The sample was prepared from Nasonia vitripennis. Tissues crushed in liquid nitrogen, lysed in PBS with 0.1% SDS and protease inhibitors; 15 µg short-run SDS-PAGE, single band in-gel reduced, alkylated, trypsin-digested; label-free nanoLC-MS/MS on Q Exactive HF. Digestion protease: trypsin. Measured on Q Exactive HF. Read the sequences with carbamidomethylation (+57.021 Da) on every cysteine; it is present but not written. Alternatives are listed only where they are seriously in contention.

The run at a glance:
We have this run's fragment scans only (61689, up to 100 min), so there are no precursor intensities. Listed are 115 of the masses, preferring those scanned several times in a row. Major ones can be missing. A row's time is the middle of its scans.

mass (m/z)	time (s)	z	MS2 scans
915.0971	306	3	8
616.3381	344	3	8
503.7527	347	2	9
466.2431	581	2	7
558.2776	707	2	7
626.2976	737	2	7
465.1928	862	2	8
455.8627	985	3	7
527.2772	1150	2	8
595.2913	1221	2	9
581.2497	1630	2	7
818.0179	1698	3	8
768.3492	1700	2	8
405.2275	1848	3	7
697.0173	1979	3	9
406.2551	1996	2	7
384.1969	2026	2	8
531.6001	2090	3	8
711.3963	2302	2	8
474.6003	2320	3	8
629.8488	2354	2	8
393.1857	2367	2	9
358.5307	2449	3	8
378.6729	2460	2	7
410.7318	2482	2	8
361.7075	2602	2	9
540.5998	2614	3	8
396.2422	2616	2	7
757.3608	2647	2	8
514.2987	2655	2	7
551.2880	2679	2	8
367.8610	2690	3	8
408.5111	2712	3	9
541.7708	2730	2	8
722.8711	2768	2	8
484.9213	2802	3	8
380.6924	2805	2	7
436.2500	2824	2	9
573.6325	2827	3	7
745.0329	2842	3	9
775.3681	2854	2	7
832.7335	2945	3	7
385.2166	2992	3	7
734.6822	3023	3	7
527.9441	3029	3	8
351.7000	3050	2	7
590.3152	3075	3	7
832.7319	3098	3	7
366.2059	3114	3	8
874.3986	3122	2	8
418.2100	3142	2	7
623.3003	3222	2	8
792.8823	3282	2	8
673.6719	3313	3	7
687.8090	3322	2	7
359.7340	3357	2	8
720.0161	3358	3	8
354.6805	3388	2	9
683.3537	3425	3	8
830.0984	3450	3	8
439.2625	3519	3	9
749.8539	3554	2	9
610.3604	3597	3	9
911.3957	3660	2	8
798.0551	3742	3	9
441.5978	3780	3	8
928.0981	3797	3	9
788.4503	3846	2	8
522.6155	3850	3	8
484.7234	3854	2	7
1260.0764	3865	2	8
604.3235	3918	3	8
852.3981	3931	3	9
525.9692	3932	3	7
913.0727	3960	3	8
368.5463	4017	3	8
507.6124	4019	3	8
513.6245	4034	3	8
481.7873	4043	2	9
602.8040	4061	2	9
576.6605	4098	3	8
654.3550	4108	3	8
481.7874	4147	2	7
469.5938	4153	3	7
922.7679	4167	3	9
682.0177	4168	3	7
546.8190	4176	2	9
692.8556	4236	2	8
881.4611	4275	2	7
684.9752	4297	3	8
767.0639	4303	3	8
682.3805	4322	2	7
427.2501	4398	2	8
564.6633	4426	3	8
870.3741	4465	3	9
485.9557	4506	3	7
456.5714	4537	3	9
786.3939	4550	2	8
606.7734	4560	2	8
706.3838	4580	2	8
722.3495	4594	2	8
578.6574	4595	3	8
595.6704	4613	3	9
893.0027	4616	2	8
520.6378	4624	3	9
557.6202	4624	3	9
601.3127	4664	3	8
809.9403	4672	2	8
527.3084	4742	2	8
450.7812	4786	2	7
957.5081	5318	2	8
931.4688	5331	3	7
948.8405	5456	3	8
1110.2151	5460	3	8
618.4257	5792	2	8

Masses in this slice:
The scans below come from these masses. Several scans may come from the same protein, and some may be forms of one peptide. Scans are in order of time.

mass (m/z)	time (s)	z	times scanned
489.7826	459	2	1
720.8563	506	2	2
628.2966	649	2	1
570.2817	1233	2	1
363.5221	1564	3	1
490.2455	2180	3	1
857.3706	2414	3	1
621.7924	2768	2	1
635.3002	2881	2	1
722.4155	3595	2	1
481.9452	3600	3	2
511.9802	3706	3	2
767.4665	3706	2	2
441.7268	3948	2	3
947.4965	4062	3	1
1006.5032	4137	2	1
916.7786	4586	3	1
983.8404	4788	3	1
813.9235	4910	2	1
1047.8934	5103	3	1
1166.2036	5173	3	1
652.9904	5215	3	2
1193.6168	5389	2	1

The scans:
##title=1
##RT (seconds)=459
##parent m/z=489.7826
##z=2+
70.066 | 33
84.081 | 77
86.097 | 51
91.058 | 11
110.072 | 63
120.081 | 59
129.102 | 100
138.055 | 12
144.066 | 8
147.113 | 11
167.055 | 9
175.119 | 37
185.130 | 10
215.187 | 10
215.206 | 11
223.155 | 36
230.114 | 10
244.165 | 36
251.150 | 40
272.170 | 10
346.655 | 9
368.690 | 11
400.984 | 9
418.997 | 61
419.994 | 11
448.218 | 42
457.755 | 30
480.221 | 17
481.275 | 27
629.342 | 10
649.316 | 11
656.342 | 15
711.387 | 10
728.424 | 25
Ions assigned: 175.119 (y1); 272.170 (y2); 629.342 (y5); 728.424 (y6); 251.150 (b2); 711.387 (y6-NH3); 223.155 (a2); 481.275 (p-NH3^2+); 70.066 (P immonium); 86.097 (L/I immonium); 110.072 (H immonium)
Call: HLVSNRPR
Conf.: very likely, 95%
From: 28S ribosomal protein S30, mitochondrial (A0A7M7QQU5)

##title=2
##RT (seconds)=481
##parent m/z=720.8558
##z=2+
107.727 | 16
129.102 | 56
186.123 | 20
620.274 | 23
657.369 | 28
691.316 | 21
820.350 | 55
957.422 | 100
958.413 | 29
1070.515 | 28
Ions assigned: 620.274 (y6); 691.316 (y7); 820.350 (y8); 957.422 (y9); 1070.515 (y10); 186.123 (b2); 129.102 (y1-H2O)
Call: GKNALHEANCAGAK
Conf.: very likely, 90%
From: Glutamate decarboxylase (A0A7M7G2G6)

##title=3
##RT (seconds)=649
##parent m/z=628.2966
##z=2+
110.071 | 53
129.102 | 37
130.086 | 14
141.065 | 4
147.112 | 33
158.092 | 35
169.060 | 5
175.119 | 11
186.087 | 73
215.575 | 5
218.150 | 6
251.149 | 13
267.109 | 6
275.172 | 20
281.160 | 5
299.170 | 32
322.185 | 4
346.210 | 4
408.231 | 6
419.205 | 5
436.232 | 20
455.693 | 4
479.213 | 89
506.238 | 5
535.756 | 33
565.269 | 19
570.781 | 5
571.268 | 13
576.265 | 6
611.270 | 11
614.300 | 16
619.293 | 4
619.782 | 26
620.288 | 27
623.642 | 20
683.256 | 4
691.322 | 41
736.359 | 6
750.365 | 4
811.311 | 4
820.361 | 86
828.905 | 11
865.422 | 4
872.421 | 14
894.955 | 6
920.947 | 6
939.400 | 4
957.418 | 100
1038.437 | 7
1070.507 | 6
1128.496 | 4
Against scan 2, the neutral mass is about 185.12 Da lighter. The peaks in common include scan 2's y6, y7, y8, y9 and y10.
Ions assigned: 147.112 (y1); 218.150 (y2); 275.172 (y3); 346.210 (y4); 506.238 (y5); 620.288 (y6); 691.322 (y7); 820.361 (y8); 957.418 (y9); 479.213 (y9^2+); 1070.507 (y10); 535.756 (y10^2+); 571.268 (y11^2+); 186.087 (b2); 299.170 (b3); 436.232 (b4); 565.269 (b5); 750.365 (b7); 455.693 (b8^2+); 1038.437 (b10); 129.102 (y1-H2O); 130.086 (y1-NH3); 939.400 (y9-H2O); 169.060 (b2-NH3); 281.160 (b3-H2O); 419.205 (b4-NH3); 158.092 (a2); 619.293 (p-H2O^2+); 619.782 (p-NH3^2+); 251.149 (int LH); 267.109 (int HE); 322.185 (int ALH); 110.071 (H immonium)
Call: NALHEANCAGAK
Conf.: near certain, 99%
From: Glutamate decarboxylase (A0A7M7G2G6)

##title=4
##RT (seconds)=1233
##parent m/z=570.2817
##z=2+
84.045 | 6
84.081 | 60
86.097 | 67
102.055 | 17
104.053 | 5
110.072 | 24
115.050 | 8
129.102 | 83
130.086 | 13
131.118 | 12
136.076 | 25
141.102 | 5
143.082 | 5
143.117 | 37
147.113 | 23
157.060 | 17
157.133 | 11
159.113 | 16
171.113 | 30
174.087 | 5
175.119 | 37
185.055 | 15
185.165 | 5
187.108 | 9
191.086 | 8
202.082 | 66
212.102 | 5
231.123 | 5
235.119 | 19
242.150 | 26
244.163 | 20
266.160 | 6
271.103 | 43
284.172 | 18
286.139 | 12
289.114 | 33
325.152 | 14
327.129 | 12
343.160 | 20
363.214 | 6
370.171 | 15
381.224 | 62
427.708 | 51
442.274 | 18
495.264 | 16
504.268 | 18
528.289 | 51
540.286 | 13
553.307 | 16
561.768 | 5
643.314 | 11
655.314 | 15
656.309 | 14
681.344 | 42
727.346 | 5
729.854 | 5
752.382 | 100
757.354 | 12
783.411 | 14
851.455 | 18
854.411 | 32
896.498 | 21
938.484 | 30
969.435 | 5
Ions assigned: 147.113 (y1); 284.172 (y2); 381.224 (y3); 495.264 (y4); 681.344 (y5); 752.382 (y6); 851.455 (y7); 938.484 (y8); 202.082 (b2); 289.114 (b3); 129.102 (y1-H2O); 130.086 (y1-NH3); 266.160 (y2-H2O); 363.214 (y3-H2O); 185.055 (b2-NH3); 271.103 (b3-H2O); 370.171 (b4-H2O); 174.087 (a2); 561.768 (p-NH3^2+); 84.081 (K-NH3 immonium); 110.072 (H immonium)
Call: SNSVAWNPHK
Conf.: near certain, 99%
From: Glutamate decarboxylase (A0A7M7G2G6)

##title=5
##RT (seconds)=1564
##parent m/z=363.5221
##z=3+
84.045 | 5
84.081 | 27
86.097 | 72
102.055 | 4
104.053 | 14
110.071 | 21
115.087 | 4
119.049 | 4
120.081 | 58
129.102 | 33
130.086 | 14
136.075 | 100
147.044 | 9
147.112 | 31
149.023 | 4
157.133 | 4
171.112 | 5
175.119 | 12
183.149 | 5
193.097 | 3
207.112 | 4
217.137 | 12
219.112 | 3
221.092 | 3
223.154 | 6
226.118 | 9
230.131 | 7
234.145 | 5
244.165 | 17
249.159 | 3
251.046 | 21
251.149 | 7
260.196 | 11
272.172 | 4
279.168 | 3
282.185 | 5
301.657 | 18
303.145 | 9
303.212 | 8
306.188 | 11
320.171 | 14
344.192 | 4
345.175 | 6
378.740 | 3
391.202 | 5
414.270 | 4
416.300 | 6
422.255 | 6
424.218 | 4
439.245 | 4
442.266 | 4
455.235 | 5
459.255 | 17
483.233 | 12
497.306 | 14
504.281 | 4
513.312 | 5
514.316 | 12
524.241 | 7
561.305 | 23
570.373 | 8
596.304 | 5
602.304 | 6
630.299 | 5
Ions assigned: 147.112 (y1); 234.145 (y2); 459.255 (y4); 230.131 (y4^2+); 320.171 (b2); 483.233 (b3); 630.299 (b4); 129.102 (y1-H2O); 130.086 (y1-NH3); 344.192 (y3-H2O); 345.175 (y3-NH3); 303.145 (b2-NH3); 455.235 (a3); 602.304 (a4); 84.045 (Q-NH3 immonium); 84.081 (K-NH3 immonium); 120.081 (F immonium); 136.075 (Y immonium)
Call: YRYFPQSK
Conf.: near certain, 99%
From: Glutamate decarboxylase (A0A7M7G2G6)

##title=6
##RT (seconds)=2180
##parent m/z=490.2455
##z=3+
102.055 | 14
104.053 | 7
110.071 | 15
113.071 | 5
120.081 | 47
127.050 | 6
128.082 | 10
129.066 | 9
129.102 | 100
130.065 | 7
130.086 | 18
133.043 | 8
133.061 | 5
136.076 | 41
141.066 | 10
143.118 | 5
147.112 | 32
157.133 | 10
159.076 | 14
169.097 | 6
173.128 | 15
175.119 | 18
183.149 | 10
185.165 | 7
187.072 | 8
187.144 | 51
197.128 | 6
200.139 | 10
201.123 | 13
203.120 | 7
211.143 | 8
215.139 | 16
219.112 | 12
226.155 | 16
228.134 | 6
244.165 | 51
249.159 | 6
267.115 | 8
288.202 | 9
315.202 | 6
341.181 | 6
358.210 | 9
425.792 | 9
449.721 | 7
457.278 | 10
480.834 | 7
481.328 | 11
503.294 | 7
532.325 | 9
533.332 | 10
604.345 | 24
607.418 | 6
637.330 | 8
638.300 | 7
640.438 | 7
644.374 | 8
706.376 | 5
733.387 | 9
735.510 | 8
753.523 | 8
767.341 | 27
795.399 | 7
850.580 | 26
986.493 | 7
Ions assigned: 147.112 (y1); 244.165 (y2); 358.210 (y3); 457.278 (y4); 604.345 (y5); 733.387 (y6); 200.139 (b2); 129.102 (y1-H2O); 130.086 (y1-NH3); 226.155 (y2-H2O); 341.181 (y3-NH3); 102.055 (E immonium); 120.081 (F immonium); 133.043 (C(cam) immonium)
Call: AKAFGCTEFVNPK
Conf.: near certain, 99%
From: S-(hydroxymethyl)glutathione dehydrogenase (100118368, A0A7M7H841)

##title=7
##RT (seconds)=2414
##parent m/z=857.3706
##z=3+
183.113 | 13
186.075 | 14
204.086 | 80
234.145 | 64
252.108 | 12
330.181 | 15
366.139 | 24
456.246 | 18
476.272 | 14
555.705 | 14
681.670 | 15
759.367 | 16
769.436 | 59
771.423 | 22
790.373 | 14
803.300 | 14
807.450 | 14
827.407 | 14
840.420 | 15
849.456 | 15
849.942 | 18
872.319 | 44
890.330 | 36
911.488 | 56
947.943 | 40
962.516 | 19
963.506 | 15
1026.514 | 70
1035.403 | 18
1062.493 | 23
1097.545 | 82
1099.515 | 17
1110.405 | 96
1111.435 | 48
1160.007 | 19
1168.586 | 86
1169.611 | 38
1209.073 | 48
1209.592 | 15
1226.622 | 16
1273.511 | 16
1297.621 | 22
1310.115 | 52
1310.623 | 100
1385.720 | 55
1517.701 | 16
Ions assigned: 234.145 (y2); 476.272 (y4); 911.488 (y8); 456.246 (y8^2+); 1026.514 (y9); 1097.545 (y10); 1168.586 (y11); 1297.621 (y12); 1517.701 (y14); 759.367 (y14^2+); 1160.007 (y21^2+); 252.108 (b2); 803.300 (b7); 890.330 (b8); 1110.405 (b10); 555.705 (b10^2+); 872.319 (b8-H2O)
Call: HNEDGSYSYGYEAADGSYKIESK
Conf.: near certain, 99%
From: Uncharacterized protein (100123261, A0A7M6UGL3)

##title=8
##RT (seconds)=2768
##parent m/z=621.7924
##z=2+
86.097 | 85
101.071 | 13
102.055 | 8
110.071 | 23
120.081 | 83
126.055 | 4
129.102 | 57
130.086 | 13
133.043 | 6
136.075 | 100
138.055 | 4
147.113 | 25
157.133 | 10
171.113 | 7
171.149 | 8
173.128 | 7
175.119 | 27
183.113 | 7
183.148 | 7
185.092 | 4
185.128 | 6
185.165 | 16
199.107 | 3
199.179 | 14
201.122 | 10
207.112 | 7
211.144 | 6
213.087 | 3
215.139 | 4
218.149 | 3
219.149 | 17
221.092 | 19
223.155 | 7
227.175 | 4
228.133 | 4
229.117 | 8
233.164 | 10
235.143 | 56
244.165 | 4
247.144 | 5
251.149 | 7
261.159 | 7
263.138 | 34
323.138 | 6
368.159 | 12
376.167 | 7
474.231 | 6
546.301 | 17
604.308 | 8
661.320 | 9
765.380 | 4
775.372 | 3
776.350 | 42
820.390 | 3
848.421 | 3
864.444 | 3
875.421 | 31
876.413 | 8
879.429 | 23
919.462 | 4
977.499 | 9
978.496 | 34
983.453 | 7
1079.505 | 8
Ions assigned: 175.119 (y1); 546.301 (y5); 661.320 (y6); 776.350 (y7); 875.421 (y8); 1079.505 (y10); 221.092 (b2); 368.159 (b3); 120.081 (F immonium); 136.075 (Y immonium)
Call: YGFVDDTGNVR
Conf.: near certain, 99%
From: Uncharacterized protein (100123261, A0A7M6UGL3)

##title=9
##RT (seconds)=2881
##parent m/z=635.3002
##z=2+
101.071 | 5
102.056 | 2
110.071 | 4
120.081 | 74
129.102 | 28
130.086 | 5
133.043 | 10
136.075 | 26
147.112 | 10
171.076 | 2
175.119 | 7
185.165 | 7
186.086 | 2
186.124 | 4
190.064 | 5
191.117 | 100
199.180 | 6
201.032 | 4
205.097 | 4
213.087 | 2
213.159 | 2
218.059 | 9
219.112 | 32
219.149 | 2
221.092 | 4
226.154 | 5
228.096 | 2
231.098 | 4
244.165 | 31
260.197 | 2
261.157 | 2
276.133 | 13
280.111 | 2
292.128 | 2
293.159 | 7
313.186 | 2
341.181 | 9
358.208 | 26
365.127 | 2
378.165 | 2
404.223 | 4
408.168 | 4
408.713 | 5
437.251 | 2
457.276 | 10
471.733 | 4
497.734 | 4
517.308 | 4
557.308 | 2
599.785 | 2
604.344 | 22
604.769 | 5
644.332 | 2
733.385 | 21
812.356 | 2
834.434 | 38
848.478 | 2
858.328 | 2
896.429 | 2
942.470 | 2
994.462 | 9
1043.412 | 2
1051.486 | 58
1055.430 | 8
Relative to scan 6, the neutral mass is about 199.13 Da lighter. Recurring here: scan 6's y1, y2, y3, y4, y5 and y6.
Ions assigned: 147.112 (y1); 244.165 (y2); 358.208 (y3); 457.276 (y4); 604.344 (y5); 733.385 (y6); 834.434 (y7); 994.462 (y8); 497.734 (y8^2+); 1051.486 (y9); 599.785 (y10^2+); 219.112 (b2); 276.133 (b3); 129.102 (y1-H2O); 130.086 (y1-NH3); 226.154 (y2-H2O); 341.181 (y3-NH3); 408.713 (y7-H2O^2+); 191.117 (a2); 190.064 (int GC-CO); 205.097 (int FG); 213.087 (int TE-H2O); 218.059 (int GC); 231.098 (int TE); 365.127 (int FGC); 378.165 (int TEF); 102.056 (E immonium); 120.081 (F immonium); 133.043 (C(cam) immonium)
Call: AFGCTEFVNPK
Conf.: near certain, 99%
From: S-(hydroxymethyl)glutathione dehydrogenase (100118368, A0A7M7H841)

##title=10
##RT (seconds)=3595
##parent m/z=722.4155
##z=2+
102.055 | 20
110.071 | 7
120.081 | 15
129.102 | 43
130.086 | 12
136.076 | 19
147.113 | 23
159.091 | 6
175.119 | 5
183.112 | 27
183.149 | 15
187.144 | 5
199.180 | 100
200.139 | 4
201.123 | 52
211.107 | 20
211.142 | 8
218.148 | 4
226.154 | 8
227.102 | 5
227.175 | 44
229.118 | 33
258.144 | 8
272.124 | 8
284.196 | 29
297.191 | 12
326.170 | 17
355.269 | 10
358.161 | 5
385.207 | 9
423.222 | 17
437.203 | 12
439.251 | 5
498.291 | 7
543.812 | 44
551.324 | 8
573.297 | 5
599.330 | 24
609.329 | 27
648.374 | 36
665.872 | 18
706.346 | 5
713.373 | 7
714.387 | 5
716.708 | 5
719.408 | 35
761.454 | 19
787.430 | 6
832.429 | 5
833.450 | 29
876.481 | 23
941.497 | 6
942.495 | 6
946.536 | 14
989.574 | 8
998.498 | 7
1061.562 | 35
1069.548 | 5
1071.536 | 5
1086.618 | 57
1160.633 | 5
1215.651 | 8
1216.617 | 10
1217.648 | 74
Ions assigned: 147.113 (y1); 423.222 (y3); 719.408 (y6); 833.450 (y7); 946.536 (y8); 1061.562 (y9); 1160.633 (y10); 1217.648 (y11); 609.329 (y11^2+); 665.872 (y12^2+); 227.175 (b2); 284.196 (b3); 498.291 (b5); 129.102 (y1-H2O); 130.086 (y1-NH3); 258.144 (y2-H2O); 876.481 (b9-NH3); 199.180 (a2); 200.139 (int AK); 201.123 (int DI-CO); 229.118 (int DI); 272.124 (int GVD); 297.191 (int PAK); 385.207 (int IGVD); 102.055 (E immonium); 120.081 (F immonium)
Call: IIGVDINPAKFEK
Conf.: near certain, 99%
From: S-(hydroxymethyl)glutathione dehydrogenase (100118368, A0A7M7H841)

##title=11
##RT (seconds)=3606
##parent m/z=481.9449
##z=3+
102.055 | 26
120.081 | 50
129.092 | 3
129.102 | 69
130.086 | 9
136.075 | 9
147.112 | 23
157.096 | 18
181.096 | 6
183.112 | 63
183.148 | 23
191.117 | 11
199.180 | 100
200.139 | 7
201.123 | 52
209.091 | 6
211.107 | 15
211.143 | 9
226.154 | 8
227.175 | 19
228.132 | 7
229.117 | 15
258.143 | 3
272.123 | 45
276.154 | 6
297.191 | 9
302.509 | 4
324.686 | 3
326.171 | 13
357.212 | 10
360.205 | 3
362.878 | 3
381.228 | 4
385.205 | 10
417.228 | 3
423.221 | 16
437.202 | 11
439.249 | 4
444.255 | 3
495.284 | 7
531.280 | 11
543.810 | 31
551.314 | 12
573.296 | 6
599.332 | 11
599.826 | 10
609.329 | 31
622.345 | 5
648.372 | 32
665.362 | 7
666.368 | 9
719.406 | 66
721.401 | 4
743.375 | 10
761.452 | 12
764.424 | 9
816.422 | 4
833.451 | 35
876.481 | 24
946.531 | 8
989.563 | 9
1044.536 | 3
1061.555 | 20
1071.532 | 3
Same neutral mass as scan 10, in a different charge state and at about the same time. Recurring here: scan 10's b2, y1, y3, y6, y7, y8, y9 and y11^2+.
Ions assigned: 147.112 (y1); 276.154 (y2); 423.221 (y3); 551.314 (y4); 622.345 (y5); 719.406 (y6); 360.205 (y6^2+); 833.451 (y7); 417.228 (y7^2+); 946.531 (y8); 1061.555 (y9); 531.280 (y9^2+); 609.329 (y11^2+); 227.175 (b2); 129.102 (y1-H2O); 130.086 (y1-NH3); 258.143 (y2-H2O); 816.422 (y7-NH3); 1044.536 (y9-NH3); 876.481 (b9-NH3); 199.180 (a2); 157.096 (int GV); 200.139 (int AK); 201.123 (int DI-CO); 228.132 (int IN); 229.117 (int DI); 272.123 (int GVD); 297.191 (int PAK); 385.205 (int IGVD); 444.255 (int PAKF); 573.296 (int PAKFE); 102.055 (E immonium); 120.081 (F immonium)
Call: IIGVDINPAKFEK
Conf.: near certain, 99%
From: S-(hydroxymethyl)glutathione dehydrogenase (100118368, A0A7M7H841)

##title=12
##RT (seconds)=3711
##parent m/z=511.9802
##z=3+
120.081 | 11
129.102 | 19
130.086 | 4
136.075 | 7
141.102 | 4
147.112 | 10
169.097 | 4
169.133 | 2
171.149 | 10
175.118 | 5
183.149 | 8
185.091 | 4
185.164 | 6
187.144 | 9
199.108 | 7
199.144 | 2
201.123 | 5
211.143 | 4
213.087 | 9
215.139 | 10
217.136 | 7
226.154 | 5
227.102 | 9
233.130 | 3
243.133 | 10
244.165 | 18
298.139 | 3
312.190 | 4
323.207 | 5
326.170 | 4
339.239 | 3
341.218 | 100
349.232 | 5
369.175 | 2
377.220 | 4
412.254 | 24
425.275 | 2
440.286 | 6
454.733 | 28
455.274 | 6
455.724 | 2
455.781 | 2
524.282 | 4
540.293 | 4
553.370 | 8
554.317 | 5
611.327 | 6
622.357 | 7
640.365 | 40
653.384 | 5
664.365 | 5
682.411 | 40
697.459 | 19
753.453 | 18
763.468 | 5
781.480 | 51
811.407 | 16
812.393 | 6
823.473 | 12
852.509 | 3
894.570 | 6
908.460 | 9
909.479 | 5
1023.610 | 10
Ions assigned: 147.112 (y1); 244.165 (y2); 341.218 (y3); 412.254 (y4); 640.365 (y6); 753.453 (y7); 226.154 (b2); 339.239 (b3); 440.286 (b4); 553.370 (b5); 682.411 (b6); 781.480 (b7); 894.570 (b8); 1023.610 (b9); 129.102 (y1-H2O); 130.086 (y1-NH3); 323.207 (y3-H2O); 622.357 (y6-H2O); 763.468 (b7-H2O); 141.102 (int AP-CO); 169.097 (int AP); 183.149 (int PL-CO); 187.144 (int LT-CO); 211.143 (int PL); 215.139 (int LT); 243.133 (int LE); 312.190 (int PLT); 425.275 (int PLTL); 554.317 (int PLTLE); 653.384 (int PLTLEV)
Call: KPLTLEVIEVAPPK
Conf.: near certain, 99%
From: S-(hydroxymethyl)glutathione dehydrogenase (100118368, A0A7M7H841)

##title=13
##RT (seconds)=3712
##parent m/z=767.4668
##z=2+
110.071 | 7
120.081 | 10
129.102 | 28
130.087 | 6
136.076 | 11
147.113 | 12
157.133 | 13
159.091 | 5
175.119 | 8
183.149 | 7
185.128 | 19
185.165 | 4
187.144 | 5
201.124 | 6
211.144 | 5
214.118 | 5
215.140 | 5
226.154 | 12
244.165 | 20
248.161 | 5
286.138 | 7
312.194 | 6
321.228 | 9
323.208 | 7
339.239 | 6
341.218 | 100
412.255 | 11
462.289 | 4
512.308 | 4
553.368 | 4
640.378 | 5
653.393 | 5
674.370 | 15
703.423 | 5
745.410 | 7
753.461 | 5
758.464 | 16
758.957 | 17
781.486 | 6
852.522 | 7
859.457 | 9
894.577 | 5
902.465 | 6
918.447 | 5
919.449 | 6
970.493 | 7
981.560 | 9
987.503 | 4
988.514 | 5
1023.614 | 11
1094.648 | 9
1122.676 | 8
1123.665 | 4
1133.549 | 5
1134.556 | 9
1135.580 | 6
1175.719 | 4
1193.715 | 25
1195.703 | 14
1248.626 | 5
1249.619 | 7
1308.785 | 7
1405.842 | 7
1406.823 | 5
Same neutral mass as scan 12, at another charge and at about the same time. Recurring here: scan 12's b8, b9, y1, y2, y3, y4, y6 and y7.
Ions assigned: 147.113 (y1); 244.165 (y2); 341.218 (y3); 412.255 (y4); 640.378 (y6); 753.461 (y7); 852.522 (y8); 981.560 (y9); 1094.648 (y10); 1195.703 (y11); 1308.785 (y12); 1405.842 (y13); 703.423 (y13^2+); 226.154 (b2); 339.239 (b3); 553.368 (b5); 781.486 (b7); 894.577 (b8); 1023.614 (b9); 512.308 (b9^2+); 1122.676 (b10); 1193.715 (b11); 129.102 (y1-H2O); 130.087 (y1-NH3); 323.208 (y3-H2O); 321.228 (b3-H2O); 1175.719 (b11-H2O); 758.464 (p-H2O^2+); 758.957 (p-NH3^2+); 183.149 (int PL-CO); 187.144 (int LT-CO); 211.144 (int PL); 215.140 (int LT); 312.194 (int PLT); 653.393 (int PLTLEV)
Call: KPLTLEVIEVAPPK
Conf.: near certain, 99%
From: S-(hydroxymethyl)glutathione dehydrogenase (100118368, A0A7M7H841)
Likely interfering peptide: ALVNFQNAPDTLTK (2+, m/z 766.41): 185.128 (b2); 248.161 (y2); 462.289 (y4); 674.370 (y6); 745.410 (y7); 859.457 (y8); 1248.626 (y11)

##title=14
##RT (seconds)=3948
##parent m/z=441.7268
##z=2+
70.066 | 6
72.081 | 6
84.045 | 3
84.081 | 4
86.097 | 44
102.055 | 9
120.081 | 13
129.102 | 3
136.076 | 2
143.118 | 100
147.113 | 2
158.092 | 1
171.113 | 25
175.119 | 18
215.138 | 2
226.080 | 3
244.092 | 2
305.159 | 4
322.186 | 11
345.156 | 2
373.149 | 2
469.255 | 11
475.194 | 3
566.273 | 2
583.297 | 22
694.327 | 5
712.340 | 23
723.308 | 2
Ions assigned: 175.119 (y1); 322.186 (y2); 469.255 (y3); 583.297 (y4); 712.340 (y5); 171.113 (b2); 158.092 (y1-NH3); 305.159 (y2-NH3); 566.273 (y4-NH3); 694.327 (y5-H2O); 143.118 (a2); 226.080 (int EN-H2O); 244.092 (int EN); 84.045 (E-H2O immonium); 86.097 (L/I immonium); 102.055 (E immonium); 120.081 (F immonium)
Call: GLENFFR
Conf.: near certain, 99%
From: Glutamate decarboxylase (A0A7M7G2G6)

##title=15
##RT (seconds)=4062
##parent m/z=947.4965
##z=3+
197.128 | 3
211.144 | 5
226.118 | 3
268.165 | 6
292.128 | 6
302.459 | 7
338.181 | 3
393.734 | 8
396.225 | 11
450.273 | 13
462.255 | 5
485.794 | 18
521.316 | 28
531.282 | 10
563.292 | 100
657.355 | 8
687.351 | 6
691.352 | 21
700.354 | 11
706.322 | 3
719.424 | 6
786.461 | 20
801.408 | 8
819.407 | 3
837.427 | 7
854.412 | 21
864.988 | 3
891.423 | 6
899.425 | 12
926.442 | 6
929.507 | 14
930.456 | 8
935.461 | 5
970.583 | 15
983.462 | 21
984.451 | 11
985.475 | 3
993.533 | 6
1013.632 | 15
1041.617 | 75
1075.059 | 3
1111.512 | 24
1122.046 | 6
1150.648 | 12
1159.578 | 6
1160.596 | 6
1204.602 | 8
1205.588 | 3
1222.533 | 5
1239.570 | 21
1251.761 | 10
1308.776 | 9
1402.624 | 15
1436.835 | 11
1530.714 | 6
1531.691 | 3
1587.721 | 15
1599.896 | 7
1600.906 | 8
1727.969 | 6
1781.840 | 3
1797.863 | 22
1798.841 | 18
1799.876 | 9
Ions assigned: 338.181 (y2); 563.292 (y4); 691.352 (y5); 854.412 (y6); 983.462 (y7); 1111.512 (y8); 1239.570 (y9); 1402.624 (y10); 1587.721 (y12); 1797.863 (y14); 899.425 (y14^2+); 1159.578 (y20^2+); 521.316 (b5); 786.461 (b8); 393.734 (b8^2+); 450.273 (b9^2+); 970.583 (b10); 485.794 (b10^2+); 1041.617 (b11); 1251.761 (b13); 1308.776 (b14); 1436.835 (b15); 1599.896 (b16); 1727.969 (b17); 1222.533 (y9-NH3); 926.442 (y15-NH3^2+); 197.128 (int PV); 211.144 (int PL); 226.118 (int QP); 268.165 (int APV); 292.128 (int QY); 396.225 (int PLGQ); 1600.906 (b16 isotope)
Call: RPAPVPPAIAAPLGQYQQEYQPQYR via the M+2 peak
Conf.: near certain, 99%
From: Uncharacterized protein (100123261, A0A7M6UGL3)

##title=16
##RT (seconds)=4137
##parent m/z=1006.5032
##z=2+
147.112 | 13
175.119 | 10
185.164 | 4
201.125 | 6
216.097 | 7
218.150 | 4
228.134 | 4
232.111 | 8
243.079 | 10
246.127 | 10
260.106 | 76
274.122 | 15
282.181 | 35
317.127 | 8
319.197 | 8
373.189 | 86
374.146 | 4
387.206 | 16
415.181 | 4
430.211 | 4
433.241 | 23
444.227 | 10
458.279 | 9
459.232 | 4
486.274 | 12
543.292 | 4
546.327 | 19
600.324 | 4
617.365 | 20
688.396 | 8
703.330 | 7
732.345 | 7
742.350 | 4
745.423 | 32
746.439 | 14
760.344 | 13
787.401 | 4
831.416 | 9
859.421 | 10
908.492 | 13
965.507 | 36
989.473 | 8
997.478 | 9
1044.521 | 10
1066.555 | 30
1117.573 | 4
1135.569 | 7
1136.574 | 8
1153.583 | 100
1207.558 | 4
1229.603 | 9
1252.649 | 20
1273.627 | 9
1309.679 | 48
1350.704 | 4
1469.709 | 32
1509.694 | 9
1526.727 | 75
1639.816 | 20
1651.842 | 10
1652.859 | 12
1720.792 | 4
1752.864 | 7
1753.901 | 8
Ions assigned: 147.112 (y1); 218.150 (y2); 319.197 (y3); 433.241 (y4); 546.327 (y5); 617.365 (y6); 688.396 (y7); 745.423 (y8); 908.492 (y9); 965.507 (y10); 1066.555 (y11); 1153.583 (y12); 1252.649 (y13); 1309.679 (y14); 1469.709 (y15); 1526.727 (y16); 1639.816 (y17); 1752.864 (y18); 260.106 (b2); 373.189 (b3); 486.274 (b4); 543.292 (b5); 703.330 (b6); 760.344 (b7); 859.421 (b8); 201.125 (y2-NH3); 600.324 (y6-NH3); 1135.569 (y12-H2O); 1136.574 (y12-NH3); 1509.694 (y16-NH3); 742.350 (b7-H2O); 232.111 (a2); 458.279 (a4); 997.478 (p-H2O^2+); 216.097 (int NT); 228.134 (int LN); 246.127 (int CL-CO); 274.122 (int CL); 317.127 (int CGV); 374.146 (int GCGV); 387.206 (int CLL); 444.227 (int CLLG)
Call: VCLLGCGVSTGYGAALNTAK
Conf.: near certain, 99%
From: S-(hydroxymethyl)glutathione dehydrogenase (100118368, A0A7M7H841)

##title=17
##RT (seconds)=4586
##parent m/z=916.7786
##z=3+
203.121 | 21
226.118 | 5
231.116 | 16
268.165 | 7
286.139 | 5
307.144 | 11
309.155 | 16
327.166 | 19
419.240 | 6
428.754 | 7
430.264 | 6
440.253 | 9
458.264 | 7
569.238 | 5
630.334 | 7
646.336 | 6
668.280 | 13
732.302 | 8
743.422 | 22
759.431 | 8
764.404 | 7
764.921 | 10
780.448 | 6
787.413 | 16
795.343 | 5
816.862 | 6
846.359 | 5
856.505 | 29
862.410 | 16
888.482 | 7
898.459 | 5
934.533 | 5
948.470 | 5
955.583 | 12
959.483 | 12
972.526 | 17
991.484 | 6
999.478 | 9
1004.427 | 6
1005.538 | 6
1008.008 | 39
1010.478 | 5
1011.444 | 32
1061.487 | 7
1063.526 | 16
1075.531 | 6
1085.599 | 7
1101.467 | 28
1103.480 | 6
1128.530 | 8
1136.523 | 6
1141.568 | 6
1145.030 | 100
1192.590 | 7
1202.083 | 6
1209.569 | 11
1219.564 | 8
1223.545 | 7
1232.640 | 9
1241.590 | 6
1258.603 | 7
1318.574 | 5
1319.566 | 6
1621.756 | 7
Ions assigned: 646.336 (y5); 759.431 (y6); 959.483 (y16^2+); 1008.008 (y17^2+); 1258.603 (y21^2+); 231.116 (b2); 1063.526 (y18-NH3^2+); 203.121 (a2)
Call: MVVNCQPPPTKENMDFVIEQIEK via the M+2 peak
Conf.: long shot, 30%
Competing matches: MVVN(+0.98)CQPPPTKENMDFVIEQIEK via the M+1 peak (long shot, 25%); another sequence or form (toss-up, 45%)
From: Glutamate decarboxylase (A0A7M7G2G6), if the peptide is right

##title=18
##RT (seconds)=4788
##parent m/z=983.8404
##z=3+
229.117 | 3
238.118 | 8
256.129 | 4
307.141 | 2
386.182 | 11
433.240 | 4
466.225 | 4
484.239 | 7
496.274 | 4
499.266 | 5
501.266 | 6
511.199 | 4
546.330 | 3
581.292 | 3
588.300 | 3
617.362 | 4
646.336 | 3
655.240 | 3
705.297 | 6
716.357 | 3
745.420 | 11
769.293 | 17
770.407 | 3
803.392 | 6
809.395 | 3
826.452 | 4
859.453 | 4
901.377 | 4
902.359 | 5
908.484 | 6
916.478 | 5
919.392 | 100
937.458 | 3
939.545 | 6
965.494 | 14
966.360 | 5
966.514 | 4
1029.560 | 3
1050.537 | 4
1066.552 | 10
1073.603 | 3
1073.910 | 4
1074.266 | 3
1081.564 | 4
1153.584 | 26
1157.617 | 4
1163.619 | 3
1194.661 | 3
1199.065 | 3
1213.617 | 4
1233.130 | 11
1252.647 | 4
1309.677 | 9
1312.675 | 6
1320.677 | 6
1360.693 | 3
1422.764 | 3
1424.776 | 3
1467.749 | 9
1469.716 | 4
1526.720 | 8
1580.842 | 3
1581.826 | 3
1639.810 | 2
Ions assigned: 433.240 (y4); 546.330 (y5); 617.362 (y6); 745.420 (y8); 908.484 (y9); 965.494 (y10); 1066.552 (y11); 1153.584 (y12); 1252.647 (y13); 1469.716 (y15); 1526.720 (y16); 1233.130 (y24^2+); 1360.693 (y27^2+); 229.117 (b2); 484.239 (b5); 581.292 (b6); 809.395 (b8); 1309.677 (b12); 1422.764 (b13); 1639.810 (b15); 466.225 (b5-H2O); 646.336 (b12-H2O^2+); 238.118 (int PSA-H2O); 256.129 (int PSA)
Call: IDPSAPLDKVCLLGCGVSTGYGAALNTAK via the M+1 peak
Conf.: near certain, 99%
From: S-(hydroxymethyl)glutathione dehydrogenase (100118368, A0A7M7H841)

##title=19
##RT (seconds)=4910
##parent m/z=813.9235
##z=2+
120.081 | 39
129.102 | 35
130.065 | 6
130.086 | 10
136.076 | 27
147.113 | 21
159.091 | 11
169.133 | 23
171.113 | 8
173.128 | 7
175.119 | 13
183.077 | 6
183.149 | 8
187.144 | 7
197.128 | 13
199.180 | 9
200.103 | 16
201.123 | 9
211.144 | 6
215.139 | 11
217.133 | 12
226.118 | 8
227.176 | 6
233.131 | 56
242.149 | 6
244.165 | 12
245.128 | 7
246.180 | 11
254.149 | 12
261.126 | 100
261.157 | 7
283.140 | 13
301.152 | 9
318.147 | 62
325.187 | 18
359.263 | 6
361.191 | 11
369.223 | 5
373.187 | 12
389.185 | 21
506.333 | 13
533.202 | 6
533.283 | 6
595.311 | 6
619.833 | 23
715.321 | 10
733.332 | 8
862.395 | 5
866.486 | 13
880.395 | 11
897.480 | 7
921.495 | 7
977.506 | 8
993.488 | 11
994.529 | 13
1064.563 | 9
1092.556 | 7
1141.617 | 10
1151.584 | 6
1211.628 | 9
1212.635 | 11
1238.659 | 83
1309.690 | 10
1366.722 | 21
Ions assigned: 147.113 (y1); 246.180 (y2); 359.263 (y3); 506.333 (y4); 866.486 (y7); 994.529 (y8); 1141.617 (y9); 1238.659 (y10); 619.833 (y10^2+); 1309.690 (y11); 1366.722 (y12); 261.126 (b2); 318.147 (b3); 389.185 (b4); 129.102 (y1-H2O); 130.086 (y1-NH3); 977.506 (y8-NH3); 197.128 (b2-CH4SO); 254.149 (b3-CH4SO); 325.187 (b4-CH4SO); 233.131 (a2); 361.191 (a4); 171.113 (int LG); 173.128 (int SI-CO); 201.123 (int SI); 217.133 (int PF-CO); 226.118 (int GAP); 242.149 (int LGA); 245.128 (int PF); 261.157 (int IF); 373.187 (int PFQ); 733.332 (int PFQCSI); 120.081 (F immonium)
Call: M(+15.99)LGAPFQCSIFLVK
Conf.: near certain, 99%
From: Glutamate decarboxylase (A0A7M7G2G6)

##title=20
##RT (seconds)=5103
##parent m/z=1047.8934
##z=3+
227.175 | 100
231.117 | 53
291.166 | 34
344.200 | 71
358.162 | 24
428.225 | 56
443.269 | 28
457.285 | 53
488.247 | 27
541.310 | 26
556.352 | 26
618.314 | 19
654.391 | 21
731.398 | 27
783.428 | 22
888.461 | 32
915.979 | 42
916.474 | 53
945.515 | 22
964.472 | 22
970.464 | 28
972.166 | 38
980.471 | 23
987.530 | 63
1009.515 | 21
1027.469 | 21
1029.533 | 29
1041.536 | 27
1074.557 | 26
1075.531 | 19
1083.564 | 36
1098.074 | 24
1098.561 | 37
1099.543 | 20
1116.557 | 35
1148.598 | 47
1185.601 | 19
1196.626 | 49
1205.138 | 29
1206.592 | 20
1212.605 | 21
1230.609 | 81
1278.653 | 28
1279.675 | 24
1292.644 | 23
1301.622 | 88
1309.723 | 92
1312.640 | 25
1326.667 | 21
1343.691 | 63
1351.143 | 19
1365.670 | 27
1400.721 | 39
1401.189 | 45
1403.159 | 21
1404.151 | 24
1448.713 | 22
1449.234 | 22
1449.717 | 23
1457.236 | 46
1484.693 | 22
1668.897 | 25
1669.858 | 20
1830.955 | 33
Ions assigned: 291.166 (y3); 428.225 (y4); 541.310 (y5); 654.391 (y6); 783.428 (y7); 987.530 (y9); 1116.557 (y10); 1230.609 (y11); 1343.691 (y12); 1830.955 (y16); 915.979 (y16^2+); 1029.533 (y18^2+); 1098.074 (y19^2+); 1148.598 (y20^2+); 1205.138 (y21^2+); 1278.653 (y22^2+); 1400.721 (y24^2+); 1457.236 (y25^2+); 227.175 (b2); 731.398 (b6); 945.515 (b8); 1196.626 (b10); 1309.723 (b11); 1098.561 (y10-H2O); 1099.543 (y10-NH3); 1212.605 (y11-H2O); 1326.667 (y12-NH3); 1448.713 (y25-NH3^2+); 1041.536 (p-NH3^3+); 358.162 (int LDE); 488.247 (int PFDK); 916.474 (y16^2+ isotope)
Call: LILDEFITHNLPFDKINEGFELLHSGK via the M+2 peak
Conf.: near certain, 99%
From: S-(hydroxymethyl)glutathione dehydrogenase (100118368, A0A7M7H841)

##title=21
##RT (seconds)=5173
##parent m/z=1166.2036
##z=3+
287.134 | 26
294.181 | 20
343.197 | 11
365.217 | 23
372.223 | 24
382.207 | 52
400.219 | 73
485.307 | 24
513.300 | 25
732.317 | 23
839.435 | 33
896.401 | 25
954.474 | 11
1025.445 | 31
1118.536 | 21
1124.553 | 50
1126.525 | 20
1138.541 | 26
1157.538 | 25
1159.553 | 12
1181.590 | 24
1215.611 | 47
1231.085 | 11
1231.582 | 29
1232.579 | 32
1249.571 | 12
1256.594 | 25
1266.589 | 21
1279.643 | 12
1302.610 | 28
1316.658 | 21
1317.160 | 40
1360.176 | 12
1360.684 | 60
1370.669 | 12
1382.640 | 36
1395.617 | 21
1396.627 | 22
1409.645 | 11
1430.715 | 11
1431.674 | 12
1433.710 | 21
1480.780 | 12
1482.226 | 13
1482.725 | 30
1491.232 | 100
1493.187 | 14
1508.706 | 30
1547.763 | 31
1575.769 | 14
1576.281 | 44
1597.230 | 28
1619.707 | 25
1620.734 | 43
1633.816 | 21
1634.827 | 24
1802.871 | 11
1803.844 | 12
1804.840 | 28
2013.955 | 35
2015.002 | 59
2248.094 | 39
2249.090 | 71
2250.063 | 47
Ions assigned: 896.401 (y8); 1025.445 (y9); 1138.541 (y10); 1266.589 (y11); 1395.617 (y12); 1508.706 (y13); 732.317 (b6); 1597.230 (b27^2+); 1249.571 (y11-NH3); 1396.627 (y12 isotope)
Call: MVVNCQPPPTKEN(+0.98)MDFVIEQIEKYGEDLGD
Conf.: toss-up, 50%
Competing matches: MVVNCQPPPTKENMDFVIEQIEKYGEDLGD via the M+1 peak (toss-up, 40%); another sequence or form (long shot, 10%)
From: Glutamate decarboxylase (A0A7M7G2G6)

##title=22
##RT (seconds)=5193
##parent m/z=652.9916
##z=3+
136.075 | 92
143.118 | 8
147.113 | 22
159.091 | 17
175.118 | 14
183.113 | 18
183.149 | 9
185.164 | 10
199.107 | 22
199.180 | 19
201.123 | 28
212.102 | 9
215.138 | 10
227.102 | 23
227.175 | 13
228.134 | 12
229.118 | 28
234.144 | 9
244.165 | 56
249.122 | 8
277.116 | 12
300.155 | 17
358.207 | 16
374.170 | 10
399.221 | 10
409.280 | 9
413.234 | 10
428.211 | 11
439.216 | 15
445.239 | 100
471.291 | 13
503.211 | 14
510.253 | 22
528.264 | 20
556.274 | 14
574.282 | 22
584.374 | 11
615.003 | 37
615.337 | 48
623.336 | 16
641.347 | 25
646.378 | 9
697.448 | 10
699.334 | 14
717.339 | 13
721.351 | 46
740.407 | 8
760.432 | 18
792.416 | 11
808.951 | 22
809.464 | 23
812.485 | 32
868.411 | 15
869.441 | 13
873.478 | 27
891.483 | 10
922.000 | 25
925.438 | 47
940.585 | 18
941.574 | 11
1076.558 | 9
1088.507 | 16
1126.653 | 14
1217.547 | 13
Ions assigned: 147.113 (y1); 234.144 (y2); 445.239 (y4); 574.282 (y5); 721.351 (y6); 868.411 (y7); 925.438 (y8); 1088.507 (y9); 1217.547 (y10); 229.118 (b2); 528.264 (b5); 641.347 (b6); 740.407 (b7); 428.211 (y4-NH3); 556.274 (y5-H2O); 439.216 (b4-H2O); 510.253 (b5-H2O); 623.336 (b6-H2O); 201.123 (a2); 199.107 (int EP-CO); 212.102 (int PN); 227.102 (int EP); 249.122 (int FE-CO); 277.116 (int FE); 300.155 (int LDA); 374.170 (int FEP); 399.221 (int VLDA); 136.075 (Y immonium)
Call: EVLDALVEYGFFEPNSK
Conf.: near certain, 99%
From: Glutamate decarboxylase (A0A7M7G2G6)
Likely interfering peptide: IPEFETLWKDLLLNPK (3+, m/z 652.70): 244.165 (y2); 358.207 (y3); 471.291 (y4); 584.374 (y5); 717.339 (b6); 812.485 (y7); 940.585 (y8); 1126.653 (y9)

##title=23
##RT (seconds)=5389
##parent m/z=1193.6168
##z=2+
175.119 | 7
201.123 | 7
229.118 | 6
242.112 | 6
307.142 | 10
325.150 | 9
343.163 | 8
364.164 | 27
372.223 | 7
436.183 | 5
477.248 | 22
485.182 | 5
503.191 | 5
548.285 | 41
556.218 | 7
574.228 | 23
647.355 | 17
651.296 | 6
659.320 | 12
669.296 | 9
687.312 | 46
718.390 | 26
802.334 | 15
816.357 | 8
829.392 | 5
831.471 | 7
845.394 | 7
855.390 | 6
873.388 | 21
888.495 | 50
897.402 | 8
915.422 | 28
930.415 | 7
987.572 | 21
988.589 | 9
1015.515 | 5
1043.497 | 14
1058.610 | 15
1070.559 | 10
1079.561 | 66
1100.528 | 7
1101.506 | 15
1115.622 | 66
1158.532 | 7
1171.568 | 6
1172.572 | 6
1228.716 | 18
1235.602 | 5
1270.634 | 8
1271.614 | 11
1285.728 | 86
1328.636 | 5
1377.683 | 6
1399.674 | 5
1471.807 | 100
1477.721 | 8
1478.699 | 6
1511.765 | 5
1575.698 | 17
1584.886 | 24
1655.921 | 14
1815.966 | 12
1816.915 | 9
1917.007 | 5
Ions assigned: 307.142 (y2); 364.164 (y3); 477.248 (y4); 548.285 (y5); 647.355 (y6); 718.390 (y7); 831.471 (y8); 888.495 (y9); 987.572 (y10); 1058.610 (y11); 1115.622 (y12); 1228.716 (y13); 1285.728 (y14); 1471.807 (y15); 1584.886 (y16); 1655.921 (y17); 1815.966 (y18); 1917.007 (y19); 1079.561 (y22^2+); 229.118 (b2); 802.334 (b8); 915.422 (b9); 1101.506 (b10); 1158.532 (b11); 1271.614 (b12); 1328.636 (b13); 1399.674 (b14); 1070.559 (y22-H2O^2+); 897.402 (b9-H2O); 201.123 (a2); 242.112 (int PGS); 343.163 (int PGST); 503.191 (int PGSTC); 574.228 (int PGSTCA)
Call: VEPGSTCAIWGLGAVGLAVALGCK
Conf.: near certain, 99%
From: S-(hydroxymethyl)glutathione dehydrogenase (100118368, A0A7M7H841)

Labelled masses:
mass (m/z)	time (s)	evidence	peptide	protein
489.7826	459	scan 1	HLVSNRPR	28S ribosomal protein S30, mitochondrial (A0A7M7QQU5)
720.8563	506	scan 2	GKNALHEANCAGAK	Glutamate decarboxylase (A0A7M7G2G6)
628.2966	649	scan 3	NALHEANCAGAK	Glutamate decarboxylase (A0A7M7G2G6)
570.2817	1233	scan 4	SNSVAWNPHK	Glutamate decarboxylase (A0A7M7G2G6)
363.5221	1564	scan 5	YRYFPQSK	Glutamate decarboxylase (A0A7M7G2G6)
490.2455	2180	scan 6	AKAFGCTEFVNPK	S-(hydroxymethyl)glutathione dehydrogenase (A0A7M7H841)
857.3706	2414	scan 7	HNEDGSYSYGYEAADGSYKIESK	Uncharacterized protein (A0A7M6UGL3)
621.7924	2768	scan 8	YGFVDDTGNVR	Uncharacterized protein (A0A7M6UGL3)
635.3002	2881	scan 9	AFGCTEFVNPK	S-(hydroxymethyl)glutathione dehydrogenase (A0A7M7H841)
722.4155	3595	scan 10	IIGVDINPAKFEK	S-(hydroxymethyl)glutathione dehydrogenase (A0A7M7H841)
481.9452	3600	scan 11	IIGVDINPAKFEK	S-(hydroxymethyl)glutathione dehydrogenase (A0A7M7H841)
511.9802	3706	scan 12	KPLTLEVIEVAPPK	S-(hydroxymethyl)glutathione dehydrogenase (A0A7M7H841)
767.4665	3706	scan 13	KPLTLEVIEVAPPK	S-(hydroxymethyl)glutathione dehydrogenase (A0A7M7H841)
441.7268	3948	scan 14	GLENFFR	Glutamate decarboxylase (A0A7M7G2G6)
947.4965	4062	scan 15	RPAPVPPAIAAPLGQYQQEYQPQYR via the M+2 peak	Uncharacterized protein (A0A7M6UGL3)
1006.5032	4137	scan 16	VCLLGCGVSTGYGAALNTAK	S-(hydroxymethyl)glutathione dehydrogenase (A0A7M7H841)
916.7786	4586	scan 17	MVVNCQPPPTKENMDFVIEQIEK via the M+2 peak (only a guess)	Glutamate decarboxylase (A0A7M7G2G6), if the peptide is right
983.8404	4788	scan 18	IDPSAPLDKVCLLGCGVSTGYGAALNTAK via the M+1 peak	S-(hydroxymethyl)glutathione dehydrogenase (A0A7M7H841)
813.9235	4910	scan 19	M(+15.99)LGAPFQCSIFLVK	Glutamate decarboxylase (A0A7M7G2G6)
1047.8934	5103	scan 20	LILDEFITHNLPFDKINEGFELLHSGK via the M+2 peak	S-(hydroxymethyl)glutathione dehydrogenase (A0A7M7H841)
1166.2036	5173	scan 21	MVVNCQPPPTKEN(+0.98)MDFVIEQIEKYGEDLGD (uncertain)	Glutamate decarboxylase (A0A7M7G2G6)
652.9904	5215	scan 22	EVLDALVEYGFFEPNSK	Glutamate decarboxylase (A0A7M7G2G6)
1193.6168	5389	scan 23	VEPGSTCAIWGLGAVGLAVALGCK	S-(hydroxymethyl)glutathione dehydrogenase (A0A7M7H841)

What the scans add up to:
- Scans 2, 3, 4, 5, 14, 19, 21 and 22: 8 peptides of Glutamate decarboxylase (A0A7M7G2G6). These scans cover residues 57-73, 201-208, 332-369 and 498-534 of its 534 residues. Scan 17 may belong here too.
- Scans 6, 9, 10, 11, 12, 13, 16, 18, 20 and 23: 8 peptides of S-(hydroxymethyl)glutathione dehydrogenase (100118368, A0A7M7H841). These scans cover residues 21-34, 163-215, 222-247 and 343-369 of its 377 residues.
- Scans 7, 8 and 15: 3 peptides of Uncharacterized protein (100123261, A0A7M6UGL3). These scans cover residues 35-57, 67-77 and 175-199 of its 238 residues.